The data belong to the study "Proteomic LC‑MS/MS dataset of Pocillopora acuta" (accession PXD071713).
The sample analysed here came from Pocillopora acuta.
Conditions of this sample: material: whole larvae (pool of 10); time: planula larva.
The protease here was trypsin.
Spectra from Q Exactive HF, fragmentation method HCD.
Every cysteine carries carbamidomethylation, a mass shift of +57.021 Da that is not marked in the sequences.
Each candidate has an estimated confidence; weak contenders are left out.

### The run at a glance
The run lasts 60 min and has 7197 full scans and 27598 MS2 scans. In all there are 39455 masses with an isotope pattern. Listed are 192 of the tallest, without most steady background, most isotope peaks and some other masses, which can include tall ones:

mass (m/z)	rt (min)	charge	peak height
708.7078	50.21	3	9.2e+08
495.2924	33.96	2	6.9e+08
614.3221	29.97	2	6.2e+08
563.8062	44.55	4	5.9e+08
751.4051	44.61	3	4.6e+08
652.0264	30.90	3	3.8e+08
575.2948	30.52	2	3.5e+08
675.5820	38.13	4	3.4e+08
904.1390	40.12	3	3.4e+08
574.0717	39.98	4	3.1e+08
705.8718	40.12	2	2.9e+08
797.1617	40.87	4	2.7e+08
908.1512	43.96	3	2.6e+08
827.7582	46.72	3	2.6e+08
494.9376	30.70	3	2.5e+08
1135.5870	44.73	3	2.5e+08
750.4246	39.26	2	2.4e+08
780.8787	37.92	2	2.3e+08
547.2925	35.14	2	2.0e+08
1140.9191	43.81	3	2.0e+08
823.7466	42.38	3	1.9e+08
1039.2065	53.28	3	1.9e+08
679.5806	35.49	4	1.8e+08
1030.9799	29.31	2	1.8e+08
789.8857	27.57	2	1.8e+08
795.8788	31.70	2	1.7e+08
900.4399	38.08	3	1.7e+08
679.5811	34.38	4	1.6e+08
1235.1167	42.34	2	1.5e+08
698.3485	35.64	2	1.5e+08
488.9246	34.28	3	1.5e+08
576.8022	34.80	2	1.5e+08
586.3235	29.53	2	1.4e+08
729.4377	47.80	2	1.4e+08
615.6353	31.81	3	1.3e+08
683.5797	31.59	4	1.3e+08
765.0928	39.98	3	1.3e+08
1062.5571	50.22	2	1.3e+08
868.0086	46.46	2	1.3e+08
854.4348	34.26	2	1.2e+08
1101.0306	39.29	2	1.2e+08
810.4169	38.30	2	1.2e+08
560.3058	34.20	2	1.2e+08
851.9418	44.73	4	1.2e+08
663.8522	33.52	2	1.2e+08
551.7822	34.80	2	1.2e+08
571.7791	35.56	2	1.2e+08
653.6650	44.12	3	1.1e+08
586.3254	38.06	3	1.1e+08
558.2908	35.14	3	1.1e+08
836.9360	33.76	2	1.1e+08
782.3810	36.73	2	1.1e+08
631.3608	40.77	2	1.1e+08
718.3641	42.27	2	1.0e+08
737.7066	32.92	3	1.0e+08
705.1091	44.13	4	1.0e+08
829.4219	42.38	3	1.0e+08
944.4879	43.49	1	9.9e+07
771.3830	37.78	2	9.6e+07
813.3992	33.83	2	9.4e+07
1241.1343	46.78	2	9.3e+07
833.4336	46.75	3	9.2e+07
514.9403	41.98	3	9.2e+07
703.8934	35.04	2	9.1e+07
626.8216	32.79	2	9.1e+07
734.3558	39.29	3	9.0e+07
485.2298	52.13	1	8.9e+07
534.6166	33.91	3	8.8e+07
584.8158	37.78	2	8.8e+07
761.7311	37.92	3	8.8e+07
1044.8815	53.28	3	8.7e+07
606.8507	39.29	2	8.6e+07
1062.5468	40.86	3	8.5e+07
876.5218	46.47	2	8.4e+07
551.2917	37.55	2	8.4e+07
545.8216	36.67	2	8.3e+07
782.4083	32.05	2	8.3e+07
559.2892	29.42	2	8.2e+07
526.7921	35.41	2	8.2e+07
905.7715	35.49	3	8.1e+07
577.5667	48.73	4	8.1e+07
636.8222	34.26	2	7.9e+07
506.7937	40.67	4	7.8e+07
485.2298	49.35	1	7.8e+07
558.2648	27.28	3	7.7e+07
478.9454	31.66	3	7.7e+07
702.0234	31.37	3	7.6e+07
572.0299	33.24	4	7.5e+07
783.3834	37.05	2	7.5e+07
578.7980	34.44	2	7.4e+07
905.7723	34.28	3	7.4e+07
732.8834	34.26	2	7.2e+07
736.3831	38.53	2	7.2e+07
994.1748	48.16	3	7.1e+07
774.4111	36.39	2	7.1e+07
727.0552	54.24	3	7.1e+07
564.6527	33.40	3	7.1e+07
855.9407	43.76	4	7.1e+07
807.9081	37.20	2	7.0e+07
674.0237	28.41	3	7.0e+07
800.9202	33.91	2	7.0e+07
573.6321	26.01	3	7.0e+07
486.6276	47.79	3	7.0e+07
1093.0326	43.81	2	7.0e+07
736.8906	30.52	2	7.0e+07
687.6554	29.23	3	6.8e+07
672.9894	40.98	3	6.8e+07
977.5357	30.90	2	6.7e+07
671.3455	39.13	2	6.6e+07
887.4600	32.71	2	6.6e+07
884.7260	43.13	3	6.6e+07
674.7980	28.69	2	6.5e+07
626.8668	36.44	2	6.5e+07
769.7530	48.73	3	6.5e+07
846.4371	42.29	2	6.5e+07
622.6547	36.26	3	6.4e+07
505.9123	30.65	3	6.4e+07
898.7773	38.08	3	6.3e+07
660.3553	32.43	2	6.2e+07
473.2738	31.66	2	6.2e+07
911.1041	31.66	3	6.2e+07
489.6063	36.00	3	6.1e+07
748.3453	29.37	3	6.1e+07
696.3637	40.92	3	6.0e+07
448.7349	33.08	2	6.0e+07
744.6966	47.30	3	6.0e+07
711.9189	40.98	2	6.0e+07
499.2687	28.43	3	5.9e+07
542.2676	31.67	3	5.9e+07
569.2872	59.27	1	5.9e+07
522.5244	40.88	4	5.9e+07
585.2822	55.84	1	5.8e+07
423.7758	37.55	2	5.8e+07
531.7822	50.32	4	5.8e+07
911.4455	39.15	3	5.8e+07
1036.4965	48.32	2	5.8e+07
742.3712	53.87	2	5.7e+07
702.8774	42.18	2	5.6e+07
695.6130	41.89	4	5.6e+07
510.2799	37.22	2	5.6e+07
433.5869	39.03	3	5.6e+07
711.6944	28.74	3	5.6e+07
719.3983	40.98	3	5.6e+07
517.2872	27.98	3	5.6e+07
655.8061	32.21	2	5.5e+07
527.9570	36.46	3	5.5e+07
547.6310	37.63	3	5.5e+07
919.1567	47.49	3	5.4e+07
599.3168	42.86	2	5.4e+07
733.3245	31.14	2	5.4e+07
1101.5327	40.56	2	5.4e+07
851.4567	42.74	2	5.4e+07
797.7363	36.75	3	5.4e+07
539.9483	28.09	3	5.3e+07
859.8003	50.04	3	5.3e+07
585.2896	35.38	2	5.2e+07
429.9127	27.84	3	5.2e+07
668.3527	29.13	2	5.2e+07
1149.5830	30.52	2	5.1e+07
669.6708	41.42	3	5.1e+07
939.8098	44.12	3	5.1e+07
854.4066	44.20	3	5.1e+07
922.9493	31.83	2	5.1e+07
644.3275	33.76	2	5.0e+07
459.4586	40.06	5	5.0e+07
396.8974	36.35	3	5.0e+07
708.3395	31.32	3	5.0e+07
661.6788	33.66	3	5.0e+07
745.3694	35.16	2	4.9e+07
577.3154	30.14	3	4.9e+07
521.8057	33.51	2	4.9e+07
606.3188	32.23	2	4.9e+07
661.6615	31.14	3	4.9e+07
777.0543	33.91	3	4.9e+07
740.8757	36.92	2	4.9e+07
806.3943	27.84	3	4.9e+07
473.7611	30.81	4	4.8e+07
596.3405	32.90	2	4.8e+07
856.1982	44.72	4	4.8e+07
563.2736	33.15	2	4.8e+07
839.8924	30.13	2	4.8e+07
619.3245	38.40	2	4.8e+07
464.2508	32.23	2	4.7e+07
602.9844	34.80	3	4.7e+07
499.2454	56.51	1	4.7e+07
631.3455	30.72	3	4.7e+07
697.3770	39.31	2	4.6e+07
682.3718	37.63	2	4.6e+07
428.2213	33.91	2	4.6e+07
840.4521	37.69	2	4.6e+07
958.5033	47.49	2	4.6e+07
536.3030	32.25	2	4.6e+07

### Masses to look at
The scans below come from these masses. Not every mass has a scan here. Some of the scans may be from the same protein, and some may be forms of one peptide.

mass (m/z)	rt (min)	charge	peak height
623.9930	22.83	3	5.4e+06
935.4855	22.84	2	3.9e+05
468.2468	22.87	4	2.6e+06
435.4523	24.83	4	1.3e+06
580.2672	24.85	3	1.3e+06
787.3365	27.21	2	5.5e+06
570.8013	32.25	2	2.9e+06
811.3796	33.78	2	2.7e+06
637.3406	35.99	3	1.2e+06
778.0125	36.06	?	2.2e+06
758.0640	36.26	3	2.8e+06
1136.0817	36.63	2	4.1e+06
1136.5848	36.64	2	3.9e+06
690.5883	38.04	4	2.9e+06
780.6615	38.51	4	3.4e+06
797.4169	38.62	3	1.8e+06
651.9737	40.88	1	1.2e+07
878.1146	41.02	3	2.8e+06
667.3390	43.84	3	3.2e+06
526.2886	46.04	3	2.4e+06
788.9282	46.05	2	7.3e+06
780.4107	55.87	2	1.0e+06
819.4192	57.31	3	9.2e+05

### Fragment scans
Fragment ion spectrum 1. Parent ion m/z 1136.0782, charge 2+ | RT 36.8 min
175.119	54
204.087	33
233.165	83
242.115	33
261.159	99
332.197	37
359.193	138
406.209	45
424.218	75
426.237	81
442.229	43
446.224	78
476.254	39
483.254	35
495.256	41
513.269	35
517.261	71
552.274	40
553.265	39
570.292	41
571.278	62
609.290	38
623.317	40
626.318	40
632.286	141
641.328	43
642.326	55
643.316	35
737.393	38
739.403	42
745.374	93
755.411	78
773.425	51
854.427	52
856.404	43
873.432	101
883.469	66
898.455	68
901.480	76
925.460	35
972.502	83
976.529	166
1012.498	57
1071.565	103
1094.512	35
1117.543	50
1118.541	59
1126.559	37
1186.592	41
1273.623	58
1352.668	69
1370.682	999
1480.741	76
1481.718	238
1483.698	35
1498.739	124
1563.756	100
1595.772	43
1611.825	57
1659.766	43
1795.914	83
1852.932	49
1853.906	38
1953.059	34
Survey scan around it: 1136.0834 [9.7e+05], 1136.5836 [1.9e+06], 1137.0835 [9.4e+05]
Explained peaks: 359.193 [y3], 446.224 [y4], 517.261 [y5], 632.286 [y6], 745.374 [y7], 873.432 [y8], 972.502 [y9], 1071.565 [y10], 1186.592 [y11], 1273.623 [y12], 1370.682 [y13], 1498.739 [y14], 1611.825 [y15], 1795.914 [y17], 898.455 [y17^2], 1852.932 [y18], 261.159 [b2], 332.197 [b3], 476.254 [b5], 773.425 [b8], 901.480 [b9], 856.404 [y8-NH3], 1352.668 [y13-H2O], 1480.741 [y14-H2O], 1481.718 [y14-NH3], 642.326 [b7-H2O], 755.411 [b8-H2O], 883.469 [b9-H2O], 233.165 [a2], 242.115 [internal-SGP], 426.237 [internal-PSLQ], 442.229 [internal-DVVQ], 626.318 [internal-PSDVVQ]
Call: FLASGPSLQPSDVVQIDASPDK
Match probability: 0.99

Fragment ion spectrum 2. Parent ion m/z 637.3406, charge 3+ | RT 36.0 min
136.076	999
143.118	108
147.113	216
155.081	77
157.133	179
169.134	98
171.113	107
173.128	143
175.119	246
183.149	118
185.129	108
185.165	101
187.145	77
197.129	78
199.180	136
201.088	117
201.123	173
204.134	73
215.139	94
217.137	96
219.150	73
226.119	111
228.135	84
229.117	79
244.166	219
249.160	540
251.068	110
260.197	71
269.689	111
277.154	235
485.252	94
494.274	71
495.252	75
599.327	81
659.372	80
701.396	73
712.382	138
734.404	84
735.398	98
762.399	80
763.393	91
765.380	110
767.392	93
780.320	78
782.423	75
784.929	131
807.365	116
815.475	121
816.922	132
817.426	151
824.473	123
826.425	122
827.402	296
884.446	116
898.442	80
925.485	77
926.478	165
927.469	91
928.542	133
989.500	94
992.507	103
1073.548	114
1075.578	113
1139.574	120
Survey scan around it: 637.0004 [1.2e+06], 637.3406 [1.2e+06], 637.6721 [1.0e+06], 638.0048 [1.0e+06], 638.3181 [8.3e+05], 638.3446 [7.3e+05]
Explained peaks: 147.113 [y1], 260.197 [y2], 765.380 [y6], 992.507 [y8], 1139.574 [y9], 767.392 [y13^2], 816.922 [y14^2], 277.154 [b2], 1075.578 [y9-CH4SO], 784.929 [y14-CH4SO^2], 249.160 [a2], 485.252 [internal-SLHF], 136.076 [immonium Y], 817.426 [y14^2+i]
Call: LYVGSLHFNITEQM[Oxidation]IK at M+1
Match probability: 0.90

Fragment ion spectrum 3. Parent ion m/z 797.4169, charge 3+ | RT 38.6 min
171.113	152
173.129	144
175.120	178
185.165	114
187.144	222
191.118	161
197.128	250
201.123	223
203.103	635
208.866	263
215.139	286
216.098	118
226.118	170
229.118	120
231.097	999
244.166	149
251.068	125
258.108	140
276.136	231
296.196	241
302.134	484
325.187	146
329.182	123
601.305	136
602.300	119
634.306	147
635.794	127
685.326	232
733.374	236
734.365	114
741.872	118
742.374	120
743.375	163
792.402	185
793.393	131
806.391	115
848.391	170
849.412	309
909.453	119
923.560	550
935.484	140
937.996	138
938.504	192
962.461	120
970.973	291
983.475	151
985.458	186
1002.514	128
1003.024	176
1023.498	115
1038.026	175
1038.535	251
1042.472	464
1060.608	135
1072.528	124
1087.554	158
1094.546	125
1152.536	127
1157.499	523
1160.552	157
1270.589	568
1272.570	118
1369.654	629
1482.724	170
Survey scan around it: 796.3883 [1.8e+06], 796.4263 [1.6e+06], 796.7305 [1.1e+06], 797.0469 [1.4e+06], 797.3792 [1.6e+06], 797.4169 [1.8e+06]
Explained peaks: 175.120 [y1], 1369.654 [y11], 685.326 [y11^2], 1482.724 [y12], 741.872 [y12^2], 792.402 [y13^2], 171.113 [b2], 325.187 [b6^2], 733.374 [y12-NH3^2], 742.374 [y12^2+i]
Call: AVIVHEGTTISSGHYVCYLKR
Match probability: 0.50

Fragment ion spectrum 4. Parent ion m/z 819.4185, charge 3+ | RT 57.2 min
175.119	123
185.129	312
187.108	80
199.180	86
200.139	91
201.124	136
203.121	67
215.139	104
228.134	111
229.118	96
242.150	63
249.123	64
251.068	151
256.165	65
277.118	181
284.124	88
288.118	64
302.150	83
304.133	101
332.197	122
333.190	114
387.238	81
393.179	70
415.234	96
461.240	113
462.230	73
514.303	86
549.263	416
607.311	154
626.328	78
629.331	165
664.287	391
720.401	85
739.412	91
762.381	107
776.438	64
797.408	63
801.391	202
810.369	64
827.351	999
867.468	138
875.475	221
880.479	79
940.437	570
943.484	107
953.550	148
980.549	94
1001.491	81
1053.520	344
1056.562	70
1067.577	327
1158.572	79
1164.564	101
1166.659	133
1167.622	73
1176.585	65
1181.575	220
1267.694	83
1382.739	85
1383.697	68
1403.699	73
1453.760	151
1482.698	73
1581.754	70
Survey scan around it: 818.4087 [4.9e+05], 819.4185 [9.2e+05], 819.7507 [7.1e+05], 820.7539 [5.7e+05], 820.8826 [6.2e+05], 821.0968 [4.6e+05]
Explained peaks: 175.119 [y1], 333.190 [y3], 462.230 [y4], 549.263 [y5], 664.287 [y6], 827.351 [y7], 940.437 [y8], 1053.520 [y9], 1181.575 [y10], 1482.698 [y13], 185.129 [b2], 332.197 [b3], 461.240 [b4], 762.381 [b7], 875.475 [b8], 1176.585 [b11], 1164.564 [y10-NH3], 1158.572 [b11-H2O], 187.108 [internal-SV], 200.139 [internal-VQ-CO], 228.134 [internal-VQ], 242.150 [internal-QL], 249.123 [internal-FE-CO], 277.118 [internal-FE], 288.118 [internal-ETG], 302.150 [internal-PFG], 415.234 [internal-PFGI], 514.303 [internal-PFGIV], 629.331 [internal-PFGIVD]
Call: AIFEPFGIVDSVQLIYDSETGR
Match probability: 0.99
Probable co-eluting peptide: EVIDQQSTLYDNVTIIANFFK, 3+, precursor 820.09. Ions: 229.118 [b2], 626.328 [y5], 739.412 [y6], 953.550 [y8], 1166.659 [y10]

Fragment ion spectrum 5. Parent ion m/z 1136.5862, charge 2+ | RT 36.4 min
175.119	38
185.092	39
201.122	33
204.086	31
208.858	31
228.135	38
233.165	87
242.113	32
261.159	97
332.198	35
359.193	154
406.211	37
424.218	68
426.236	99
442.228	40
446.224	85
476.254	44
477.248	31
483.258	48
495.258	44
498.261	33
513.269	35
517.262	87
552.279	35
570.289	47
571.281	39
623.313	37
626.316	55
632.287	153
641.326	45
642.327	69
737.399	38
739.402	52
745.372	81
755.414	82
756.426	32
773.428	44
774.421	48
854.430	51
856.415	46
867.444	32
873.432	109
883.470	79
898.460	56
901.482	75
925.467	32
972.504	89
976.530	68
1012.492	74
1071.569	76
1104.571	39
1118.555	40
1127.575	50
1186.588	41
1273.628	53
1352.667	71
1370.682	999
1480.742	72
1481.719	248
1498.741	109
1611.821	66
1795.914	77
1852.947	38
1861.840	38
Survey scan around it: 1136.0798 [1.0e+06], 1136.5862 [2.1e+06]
Explained peaks: 359.193 [y3], 446.224 [y4], 517.262 [y5], 632.287 [y6], 745.372 [y7], 873.432 [y8], 972.504 [y9], 1071.569 [y10], 1186.588 [y11], 1273.628 [y12], 1370.682 [y13], 1498.741 [y14], 1611.821 [y15], 1795.914 [y17], 898.460 [y17^2], 1852.947 [y18], 261.159 [b2], 332.198 [b3], 476.254 [b5], 773.428 [b8], 901.482 [b9], 856.415 [y8-NH3], 1352.667 [y13-H2O], 1480.742 [y14-H2O], 1481.719 [y14-NH3], 642.327 [b7-H2O], 755.414 [b8-H2O], 883.470 [b9-H2O], 233.165 [a2], 1127.575 [p-NH3^2], 185.092 [internal-PS], 201.122 [internal-SL], 228.135 [internal-VQ], 242.113 [internal-SGP], 426.236 [internal-PSLQ], 442.228 [internal-DVVQ], 626.316 [internal-PSDVVQ]
Call: FLASGPSLQPSDVVQIDASPDK at M+1
Match probability: 0.99

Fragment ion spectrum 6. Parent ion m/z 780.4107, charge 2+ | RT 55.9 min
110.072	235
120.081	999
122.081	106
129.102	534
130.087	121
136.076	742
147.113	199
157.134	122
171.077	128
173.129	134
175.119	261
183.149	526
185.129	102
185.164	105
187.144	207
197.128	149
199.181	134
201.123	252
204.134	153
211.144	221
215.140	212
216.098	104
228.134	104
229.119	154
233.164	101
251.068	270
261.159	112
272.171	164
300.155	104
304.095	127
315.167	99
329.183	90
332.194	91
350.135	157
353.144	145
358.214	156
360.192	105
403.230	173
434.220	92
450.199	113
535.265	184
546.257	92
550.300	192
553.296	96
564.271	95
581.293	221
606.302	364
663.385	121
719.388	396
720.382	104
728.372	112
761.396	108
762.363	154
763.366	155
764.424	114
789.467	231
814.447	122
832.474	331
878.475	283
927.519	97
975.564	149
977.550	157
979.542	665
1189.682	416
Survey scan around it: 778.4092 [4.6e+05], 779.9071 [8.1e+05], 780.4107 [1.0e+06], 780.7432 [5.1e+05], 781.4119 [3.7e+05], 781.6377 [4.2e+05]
Explained peaks: 175.119 [y1], 434.220 [y4], 535.265 [y5], 606.302 [y6], 719.388 [y7], 360.192 [y7^2], 832.474 [y8], 979.542 [y9], 1189.682 [y11], 581.293 [b6], 728.372 [b7], 353.144 [b4-H2O], 450.199 [b5-H2O], 564.271 [b6-NH3], 553.296 [a6], 358.214 [internal-PIF], 120.081 [immonium F]
Call: [Gln->pyro-Glu]-QASTPIFLLATAGMR
Match probability: 0.90

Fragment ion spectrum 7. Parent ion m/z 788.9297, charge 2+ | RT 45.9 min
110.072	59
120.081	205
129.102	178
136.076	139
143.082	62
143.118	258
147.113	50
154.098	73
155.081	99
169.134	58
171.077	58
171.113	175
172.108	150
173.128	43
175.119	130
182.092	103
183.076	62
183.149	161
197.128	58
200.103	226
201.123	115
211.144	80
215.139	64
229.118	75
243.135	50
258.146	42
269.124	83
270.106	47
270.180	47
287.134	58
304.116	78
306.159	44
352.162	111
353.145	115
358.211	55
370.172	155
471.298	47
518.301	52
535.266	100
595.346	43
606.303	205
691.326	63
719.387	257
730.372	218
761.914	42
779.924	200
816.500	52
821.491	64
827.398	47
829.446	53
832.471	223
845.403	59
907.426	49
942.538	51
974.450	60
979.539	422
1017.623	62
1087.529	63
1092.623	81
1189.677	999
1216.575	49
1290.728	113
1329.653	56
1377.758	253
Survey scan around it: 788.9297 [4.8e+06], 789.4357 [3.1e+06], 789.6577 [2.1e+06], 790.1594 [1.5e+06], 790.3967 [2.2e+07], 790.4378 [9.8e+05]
Compared with scan 6, the neutral mass is about 17.04 Da heavier. Recurring here: scan 6's y1, y5, y6, y7, y8, y9 and y11.
Explained peaks: 175.119 [y1], 306.159 [y2], 535.266 [y5], 606.303 [y6], 719.387 [y7], 832.471 [y8], 979.539 [y9], 1092.623 [y10], 1189.677 [y11], 595.346 [y11^2], 1290.728 [y12], 1377.758 [y13], 200.103 [b2], 287.134 [b3], 182.092 [b2-H2O], 183.076 [b2-NH3], 269.124 [b3-H2O], 270.106 [b3-NH3], 370.172 [b4-H2O], 172.108 [a2], 779.924 [p-H2O^2], 183.149 [internal-PI-CO], 211.144 [internal-PI], 358.211 [internal-PIF], 471.298 [internal-PIFL], 120.081 [immonium F]
Call: QASTPIFLLATAGMR
Match probability: 0.98

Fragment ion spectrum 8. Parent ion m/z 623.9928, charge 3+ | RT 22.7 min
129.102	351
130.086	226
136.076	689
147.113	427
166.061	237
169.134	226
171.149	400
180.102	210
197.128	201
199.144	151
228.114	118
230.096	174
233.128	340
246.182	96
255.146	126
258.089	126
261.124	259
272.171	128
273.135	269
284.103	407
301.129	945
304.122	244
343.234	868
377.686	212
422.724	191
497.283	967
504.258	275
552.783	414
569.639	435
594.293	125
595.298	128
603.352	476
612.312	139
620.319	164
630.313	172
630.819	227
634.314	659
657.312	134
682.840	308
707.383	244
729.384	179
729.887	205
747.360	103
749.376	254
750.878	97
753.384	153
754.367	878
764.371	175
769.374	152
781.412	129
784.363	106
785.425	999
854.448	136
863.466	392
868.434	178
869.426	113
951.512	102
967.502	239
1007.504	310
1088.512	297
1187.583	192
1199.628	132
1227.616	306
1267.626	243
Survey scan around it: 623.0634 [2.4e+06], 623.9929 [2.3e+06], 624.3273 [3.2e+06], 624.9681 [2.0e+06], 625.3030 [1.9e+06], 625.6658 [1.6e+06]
Explained peaks: 147.113 [y1], 246.182 [y2], 343.234 [y3], 603.352 [y5], 863.466 [y7], 707.383 [y12^2], 785.425 [y14^2], 569.639 [y15^3], 301.129 [b2], 781.412 [b7], 1007.504 [b9], 504.258 [b9^2], 552.783 [b10^2], 1267.626 [b11], 634.314 [b11^2], 682.840 [b12^2], 764.371 [b13^2], 129.102 [y1-H2O], 130.086 [y1-NH3], 620.319 [y11-H2O^2], 273.135 [a2], 169.134 [internal-PV-CO], 197.128 [internal-PV], 233.128 [internal-PY-CO], 261.124 [internal-PY], 136.076 [immonium Y]
Call: YHGVRPAPEPYPYPVK
Match probability: 0.99

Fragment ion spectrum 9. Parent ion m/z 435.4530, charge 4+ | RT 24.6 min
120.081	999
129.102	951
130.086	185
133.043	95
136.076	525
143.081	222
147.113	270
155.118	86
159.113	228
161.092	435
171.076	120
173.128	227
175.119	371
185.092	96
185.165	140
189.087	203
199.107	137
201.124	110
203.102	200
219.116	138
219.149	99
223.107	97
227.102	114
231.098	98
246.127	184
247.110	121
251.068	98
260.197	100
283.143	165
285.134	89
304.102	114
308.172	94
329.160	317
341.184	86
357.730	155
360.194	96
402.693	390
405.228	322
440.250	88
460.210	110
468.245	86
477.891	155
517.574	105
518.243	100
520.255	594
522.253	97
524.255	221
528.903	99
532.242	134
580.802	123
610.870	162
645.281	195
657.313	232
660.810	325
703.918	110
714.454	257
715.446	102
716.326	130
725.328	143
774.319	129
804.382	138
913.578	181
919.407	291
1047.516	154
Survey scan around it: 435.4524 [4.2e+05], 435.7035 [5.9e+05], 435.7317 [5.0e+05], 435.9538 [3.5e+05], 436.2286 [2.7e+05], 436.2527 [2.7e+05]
Explained peaks: 175.119 [y1], 405.228 [y3], 520.255 [y4], 657.313 [y5], 329.160 [y5^2], 804.382 [y6], 402.693 [y6^2], 919.407 [y7], 460.210 [y7^2], 524.255 [y8^2], 580.802 [y9^2], 660.810 [y10^2], 725.328 [y11^2], 517.574 [y12^3], 189.087 [b2], 716.326 [y11-H2O^2], 171.076 [b2-H2O], 161.092 [a2], 203.102 [internal-TE-CO], 231.098 [internal-TE], 285.134 [internal-FH], 120.081 [immonium F], 133.043 [immonium C(cam)]
Call: TSTECLKDFHDMVR
Match probability: 0.99

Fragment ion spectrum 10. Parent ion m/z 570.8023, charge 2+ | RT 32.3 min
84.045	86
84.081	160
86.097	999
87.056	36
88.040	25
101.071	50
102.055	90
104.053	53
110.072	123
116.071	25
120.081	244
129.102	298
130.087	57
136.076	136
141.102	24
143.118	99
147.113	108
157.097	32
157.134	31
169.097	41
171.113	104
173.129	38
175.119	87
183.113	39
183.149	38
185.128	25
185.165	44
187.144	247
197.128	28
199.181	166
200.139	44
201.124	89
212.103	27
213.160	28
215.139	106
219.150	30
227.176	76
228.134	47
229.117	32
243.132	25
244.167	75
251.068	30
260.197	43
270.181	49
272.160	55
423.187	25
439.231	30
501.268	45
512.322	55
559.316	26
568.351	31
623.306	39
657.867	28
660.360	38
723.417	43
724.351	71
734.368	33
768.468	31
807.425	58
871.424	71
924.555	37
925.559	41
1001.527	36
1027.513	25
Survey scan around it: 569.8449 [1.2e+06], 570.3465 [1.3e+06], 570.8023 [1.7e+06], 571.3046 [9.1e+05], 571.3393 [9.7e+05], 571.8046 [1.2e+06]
Explained peaks: 147.113 [y1], 423.187 [y3], 623.306 [y5], 724.351 [y6], 871.424 [y7], 1027.513 [y9], 171.113 [b2], 270.181 [b3], 129.102 [y1-H2O], 130.087 [y1-NH3], 660.360 [y6-CH4SO], 807.425 [y7-CH4SO], 143.118 [a2], 84.045 [immonium E-H2O], 84.081 [immonium K-NH3], 86.097 [immonium L/I], 102.055 [immonium E], 104.053 [immonium M], 120.081 [immonium F]
Call: LGVFTSLM[Oxidation]EK
Match probability: 0.99

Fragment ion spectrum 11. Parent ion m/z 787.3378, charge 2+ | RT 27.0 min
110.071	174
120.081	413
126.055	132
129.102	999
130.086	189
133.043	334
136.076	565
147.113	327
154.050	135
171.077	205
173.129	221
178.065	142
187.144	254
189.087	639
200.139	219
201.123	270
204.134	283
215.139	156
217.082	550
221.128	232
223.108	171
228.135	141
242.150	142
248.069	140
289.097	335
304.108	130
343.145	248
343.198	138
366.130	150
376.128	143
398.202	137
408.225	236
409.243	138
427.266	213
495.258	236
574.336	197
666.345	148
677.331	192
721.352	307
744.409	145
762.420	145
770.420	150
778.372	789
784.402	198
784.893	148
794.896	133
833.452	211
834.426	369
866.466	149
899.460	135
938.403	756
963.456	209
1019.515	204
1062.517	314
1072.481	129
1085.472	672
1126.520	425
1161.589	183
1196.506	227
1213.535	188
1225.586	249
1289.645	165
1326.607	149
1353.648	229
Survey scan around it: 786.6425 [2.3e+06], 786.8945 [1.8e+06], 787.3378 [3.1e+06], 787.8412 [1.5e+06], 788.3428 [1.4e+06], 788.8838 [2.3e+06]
Explained peaks: 147.113 [y1], 204.134 [y2], 408.225 [y4], 495.258 [y5], 721.352 [y7], 778.372 [y8], 938.403 [y9], 1085.472 [y10], 1213.535 [y11], 201.123 [b2], 129.102 [y1-H2O], 130.086 [y1-NH3], 1196.506 [y11-NH3], 343.145 [b3-H2O], 173.129 [a2], 376.128 [internal-SCQ], 120.081 [immonium F], 133.043 [immonium C(cam)]
Call: LSCQFCGPESGFGK
Match probability: 0.90

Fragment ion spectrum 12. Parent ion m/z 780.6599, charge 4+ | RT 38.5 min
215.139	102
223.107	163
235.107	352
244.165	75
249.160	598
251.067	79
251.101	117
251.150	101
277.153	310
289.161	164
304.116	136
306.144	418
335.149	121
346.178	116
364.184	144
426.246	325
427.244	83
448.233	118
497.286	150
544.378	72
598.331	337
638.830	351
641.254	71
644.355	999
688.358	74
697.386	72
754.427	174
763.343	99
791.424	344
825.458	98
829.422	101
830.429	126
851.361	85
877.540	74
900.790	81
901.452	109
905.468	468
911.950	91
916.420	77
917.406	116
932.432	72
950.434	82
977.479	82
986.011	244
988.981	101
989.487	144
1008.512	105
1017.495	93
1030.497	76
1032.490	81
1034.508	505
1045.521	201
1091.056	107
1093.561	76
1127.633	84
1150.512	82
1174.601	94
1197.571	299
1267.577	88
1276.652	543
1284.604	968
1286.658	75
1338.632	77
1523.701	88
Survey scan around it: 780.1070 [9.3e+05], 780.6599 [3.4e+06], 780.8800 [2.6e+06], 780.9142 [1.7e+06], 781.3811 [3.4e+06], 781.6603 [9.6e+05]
Explained peaks: 426.246 [y4], 497.286 [y5], 598.331 [y6], 697.386 [y7], 754.427 [y8], 825.458 [y9], 1338.632 [b12], 1523.701 [b14], 1091.056 [b20^2], 1008.512 [b19-H2O^2], 1174.601 [b22-NH3^2]
Call: AAEFLLQHNQGENAKPVVSFIAGVTAPPGR at M+1
Match probability: 0.50
Other possibilities: AAEFLLQHNQGEN[Deamidated]AKPVVSFIAGVTAPPGR, probability 0.25; AAEFLLQHN[Deamidated]QGENAKPVVSFIAGVTAPPGR, probability 0.10
Either deamidation, or the instrument picked a heavier isotope.

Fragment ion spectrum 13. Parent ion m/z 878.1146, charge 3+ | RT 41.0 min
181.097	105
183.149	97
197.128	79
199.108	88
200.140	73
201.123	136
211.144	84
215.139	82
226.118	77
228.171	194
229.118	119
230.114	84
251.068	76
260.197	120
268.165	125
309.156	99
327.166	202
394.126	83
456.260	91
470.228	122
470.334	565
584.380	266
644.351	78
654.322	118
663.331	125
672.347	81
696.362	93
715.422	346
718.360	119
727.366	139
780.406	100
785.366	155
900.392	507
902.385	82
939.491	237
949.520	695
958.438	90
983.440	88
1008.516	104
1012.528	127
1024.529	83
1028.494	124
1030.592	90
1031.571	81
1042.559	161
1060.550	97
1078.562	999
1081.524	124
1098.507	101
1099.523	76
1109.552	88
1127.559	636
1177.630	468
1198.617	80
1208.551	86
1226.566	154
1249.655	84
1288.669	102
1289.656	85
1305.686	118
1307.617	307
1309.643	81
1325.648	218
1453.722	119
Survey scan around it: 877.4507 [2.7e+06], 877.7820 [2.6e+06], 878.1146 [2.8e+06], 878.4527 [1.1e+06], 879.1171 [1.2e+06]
Explained peaks: 260.197 [y2], 470.334 [y4], 584.380 [y5], 715.422 [y6], 949.520 [y8], 1078.562 [y9], 1177.630 [y10], 1305.686 [y11], 228.171 [b2], 1012.528 [b10], 1127.559 [b11], 1325.648 [b13], 663.331 [b13^2], 1453.722 [b14], 727.366 [b14^2], 1060.550 [y9-H2O], 1288.669 [y11-NH3], 211.144 [b2-NH3], 1109.552 [b11-H2O], 654.322 [b13-H2O^2], 718.360 [b14-H2O^2], 181.097 [internal-PT-H2O], 199.108 [internal-PT], 201.123 [internal-IS], 229.118 [internal-DL], 230.114 [internal-TQ], 268.165 [internal-PGI], 309.156 [internal-PTQ-H2O], 327.166 [internal-PTQ], 470.228 [internal-PGISD]
Call: VKPGISDLSDDPTQVEAYMNPLLK at M+2
Match probability: 0.90

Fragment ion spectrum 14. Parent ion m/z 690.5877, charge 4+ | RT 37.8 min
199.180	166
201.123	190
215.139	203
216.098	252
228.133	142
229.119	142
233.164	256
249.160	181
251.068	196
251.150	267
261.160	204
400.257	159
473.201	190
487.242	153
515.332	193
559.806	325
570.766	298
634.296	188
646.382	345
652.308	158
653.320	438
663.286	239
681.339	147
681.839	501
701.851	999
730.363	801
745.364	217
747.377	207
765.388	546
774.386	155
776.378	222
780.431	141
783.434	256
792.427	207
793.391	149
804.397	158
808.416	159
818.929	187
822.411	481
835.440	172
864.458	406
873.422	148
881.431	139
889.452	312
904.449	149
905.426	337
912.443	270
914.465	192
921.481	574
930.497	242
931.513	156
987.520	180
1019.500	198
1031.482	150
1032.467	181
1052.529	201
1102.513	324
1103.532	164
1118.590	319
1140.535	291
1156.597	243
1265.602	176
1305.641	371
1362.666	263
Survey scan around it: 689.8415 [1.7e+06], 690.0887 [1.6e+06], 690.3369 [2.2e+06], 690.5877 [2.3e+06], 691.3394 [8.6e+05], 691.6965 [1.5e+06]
Explained peaks: 515.332 [y4], 646.382 [y5], 783.434 [y6], 930.497 [y7], 1305.641 [y10], 653.320 [y10^2], 701.851 [y11^2], 251.150 [b2], 765.388 [b7], 864.458 [b8], 776.378 [b14^2], 747.377 [b7-H2O], 473.201 [internal-PPYD]
Call: LHENTIGVMTNFPPYDFHMLNLR
Match probability: 0.40

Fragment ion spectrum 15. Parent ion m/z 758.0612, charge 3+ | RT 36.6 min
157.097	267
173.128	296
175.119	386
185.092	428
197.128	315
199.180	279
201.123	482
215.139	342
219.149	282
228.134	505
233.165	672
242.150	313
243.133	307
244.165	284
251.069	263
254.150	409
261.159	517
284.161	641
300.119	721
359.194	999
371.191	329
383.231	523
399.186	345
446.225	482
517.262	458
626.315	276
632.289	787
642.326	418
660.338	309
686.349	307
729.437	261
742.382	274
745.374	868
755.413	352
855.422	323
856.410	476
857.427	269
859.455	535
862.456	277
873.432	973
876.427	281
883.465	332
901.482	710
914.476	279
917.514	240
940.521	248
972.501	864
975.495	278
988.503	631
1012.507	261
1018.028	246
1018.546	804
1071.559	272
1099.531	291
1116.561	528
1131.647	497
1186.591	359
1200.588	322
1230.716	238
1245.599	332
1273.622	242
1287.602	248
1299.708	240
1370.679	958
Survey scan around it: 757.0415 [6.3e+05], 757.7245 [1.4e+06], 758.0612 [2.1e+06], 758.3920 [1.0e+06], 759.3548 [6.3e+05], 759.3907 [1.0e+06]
Explained peaks: 359.194 [y3], 446.225 [y4], 517.262 [y5], 632.289 [y6], 745.374 [y7], 873.432 [y8], 972.501 [y9], 1071.559 [y10], 1186.591 [y11], 1273.622 [y12], 1370.679 [y13], 261.159 [b2], 660.338 [b7], 901.482 [b9], 1200.588 [b12], 855.422 [y8-H2O], 856.410 [y8-NH3], 642.326 [b7-H2O], 755.413 [b8-H2O], 883.465 [b9-H2O], 233.165 [a2], 157.097 [internal-PS-CO], 173.128 [internal-SL-CO], 185.092 [internal-PS], 201.123 [internal-SL], 228.134 [internal-VQ], 242.150 [internal-LQ], 300.119 [internal-PSD], 399.186 [internal-PSDV], 626.315 [internal-PSDVVQ]
Call: FLASGPSLQPSDVVQIDASPDK at M+1
Match probability: 0.99

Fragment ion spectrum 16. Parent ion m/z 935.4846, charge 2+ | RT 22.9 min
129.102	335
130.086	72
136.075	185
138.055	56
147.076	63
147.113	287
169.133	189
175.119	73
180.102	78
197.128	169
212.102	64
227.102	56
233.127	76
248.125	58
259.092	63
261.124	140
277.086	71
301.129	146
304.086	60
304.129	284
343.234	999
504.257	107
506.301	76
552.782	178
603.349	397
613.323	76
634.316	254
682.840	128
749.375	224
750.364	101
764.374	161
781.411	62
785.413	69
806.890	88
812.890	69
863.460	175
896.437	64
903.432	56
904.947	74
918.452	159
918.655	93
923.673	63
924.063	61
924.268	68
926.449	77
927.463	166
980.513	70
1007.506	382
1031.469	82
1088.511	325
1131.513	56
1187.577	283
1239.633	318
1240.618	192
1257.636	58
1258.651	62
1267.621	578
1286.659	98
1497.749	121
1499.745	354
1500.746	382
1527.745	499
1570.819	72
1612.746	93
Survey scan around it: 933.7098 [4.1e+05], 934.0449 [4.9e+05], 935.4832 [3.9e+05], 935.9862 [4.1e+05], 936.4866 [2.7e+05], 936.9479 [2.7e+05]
The same neutral mass as scan 8, in a different charge state and at about the same time. Shared peaks include that scan's b11, b11^2, b12^2, b13^2, y1, y3, y5 and y7.
Explained peaks: 147.113 [y1], 343.234 [y3], 506.301 [y4], 603.349 [y5], 863.460 [y7], 301.129 [b2], 613.323 [b5], 781.411 [b7], 1007.506 [b9], 504.257 [b9^2], 552.782 [b10^2], 1267.621 [b11], 634.316 [b11^2], 682.840 [b12^2], 1527.745 [b13], 764.374 [b13^2], 812.890 [b14^2], 129.102 [y1-H2O], 130.086 [y1-NH3], 1239.633 [y11-H2O], 1240.618 [y11-NH3], 1499.745 [a13], 169.133 [internal-PV-CO], 197.128 [internal-PV], 227.102 [internal-PE], 233.127 [internal-PY-CO], 261.124 [internal-PY], 136.075 [immonium Y], 1500.746 [a13+i]
Call: YHGVRPAPEPYPYPVK
Match probability: 0.99

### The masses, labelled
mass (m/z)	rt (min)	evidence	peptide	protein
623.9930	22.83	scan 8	YHGVRPAPEPYPYPVK	ShKT domain-containing protein (A0A3M6T4R0)
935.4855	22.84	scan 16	YHGVRPAPEPYPYPVK	ShKT domain-containing protein (A0A3M6T4R0)
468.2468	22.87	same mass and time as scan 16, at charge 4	YHGVRPAPEPYPYPVK	ShKT domain-containing protein (A0A3M6T4R0)
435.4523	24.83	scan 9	TSTECLKDFHDMVR	ShKT domain-containing protein (A0A3M6T4R0)
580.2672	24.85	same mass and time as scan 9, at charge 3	TSTECLKDFHDMVR	ShKT domain-containing protein (A0A3M6T4R0)
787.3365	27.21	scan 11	LSCQFCGPESGFGK	ShKT domain-containing protein (A0A3M6T4R0)
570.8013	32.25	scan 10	LGVFTSLM[Oxidation]EK	Mitochondrial 2-oxoglutarate/malate carrier protein (A0A3M6TQV4)
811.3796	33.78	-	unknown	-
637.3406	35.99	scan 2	LYVGSLHFNITEQM[Oxidation]IK at M+1	RRM domain-containing protein (A0A3M6V2W1)
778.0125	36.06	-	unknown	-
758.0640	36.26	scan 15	FLASGPSLQPSDVVQIDASPDK at M+1	Apyrase (A0AAU9XFU2)
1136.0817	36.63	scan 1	FLASGPSLQPSDVVQIDASPDK	Apyrase (A0AAU9XFU2)
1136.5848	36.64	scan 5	FLASGPSLQPSDVVQIDASPDK at M+1	Apyrase (A0AAU9XFU2)
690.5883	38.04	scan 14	LHENTIGVMTNFPPYDFHMLNLR (only a guess)	-
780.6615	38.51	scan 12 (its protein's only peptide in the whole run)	AAEFLLQHNQGENAKPVVSFIAGVTAPPGR at M+1 (uncertain)	Succinate--CoA ligase [ADP/GDP-forming] subunit alpha, mitochondrial (A0A3M6TAX3) (rests on one peptide)
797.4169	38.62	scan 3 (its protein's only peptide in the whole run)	AVIVHEGTTISSGHYVCYLKR (only a guess)	Ubiquitin-like protease family profile domain-containing protein (A0AAU9X9K4), if the peptide is right (rests on one peptide)
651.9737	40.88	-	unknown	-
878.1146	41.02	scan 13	VKPGISDLSDDPTQVEAYMNPLLK at M+2	Apyrase (A0AAU9XFU2)
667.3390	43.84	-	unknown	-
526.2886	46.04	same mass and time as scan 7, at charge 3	QASTPIFLLATAGMR	Apyrase (A0AAU9XFU2)
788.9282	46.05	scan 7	QASTPIFLLATAGMR	Apyrase (A0AAU9XFU2)
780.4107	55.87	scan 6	[Gln->pyro-Glu]-QASTPIFLLATAGMR	Apyrase (A0AAU9XFU2)
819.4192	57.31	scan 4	AIFEPFGIVDSVQLIYDSETGR	RRM domain-containing protein (A0A3M6V2W1)

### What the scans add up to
- Scans 1, 5, 6, 7, 13 and 15: 3 peptides of Apyrase (PMEA_00023232, A0AAU9XFU2, Pocillopora meandrina). These scans cover residues 51-96 and 107-121 of its 368 residues.
- Scans 2 and 4: 2 peptides of RRM domain-containing protein (pdam_00017023, A0A3M6V2W1, Pocillopora damicornis). These scans cover residues 299-336 of its 550 residues.
- Scans 8, 9, 11 and 16: 3 peptides of ShKT domain-containing protein (pdam_00003792, A0A3M6T4R0, Pocillopora damicornis). These scans cover residues 91-104, 152-165 and 198-213 of its 286 residues.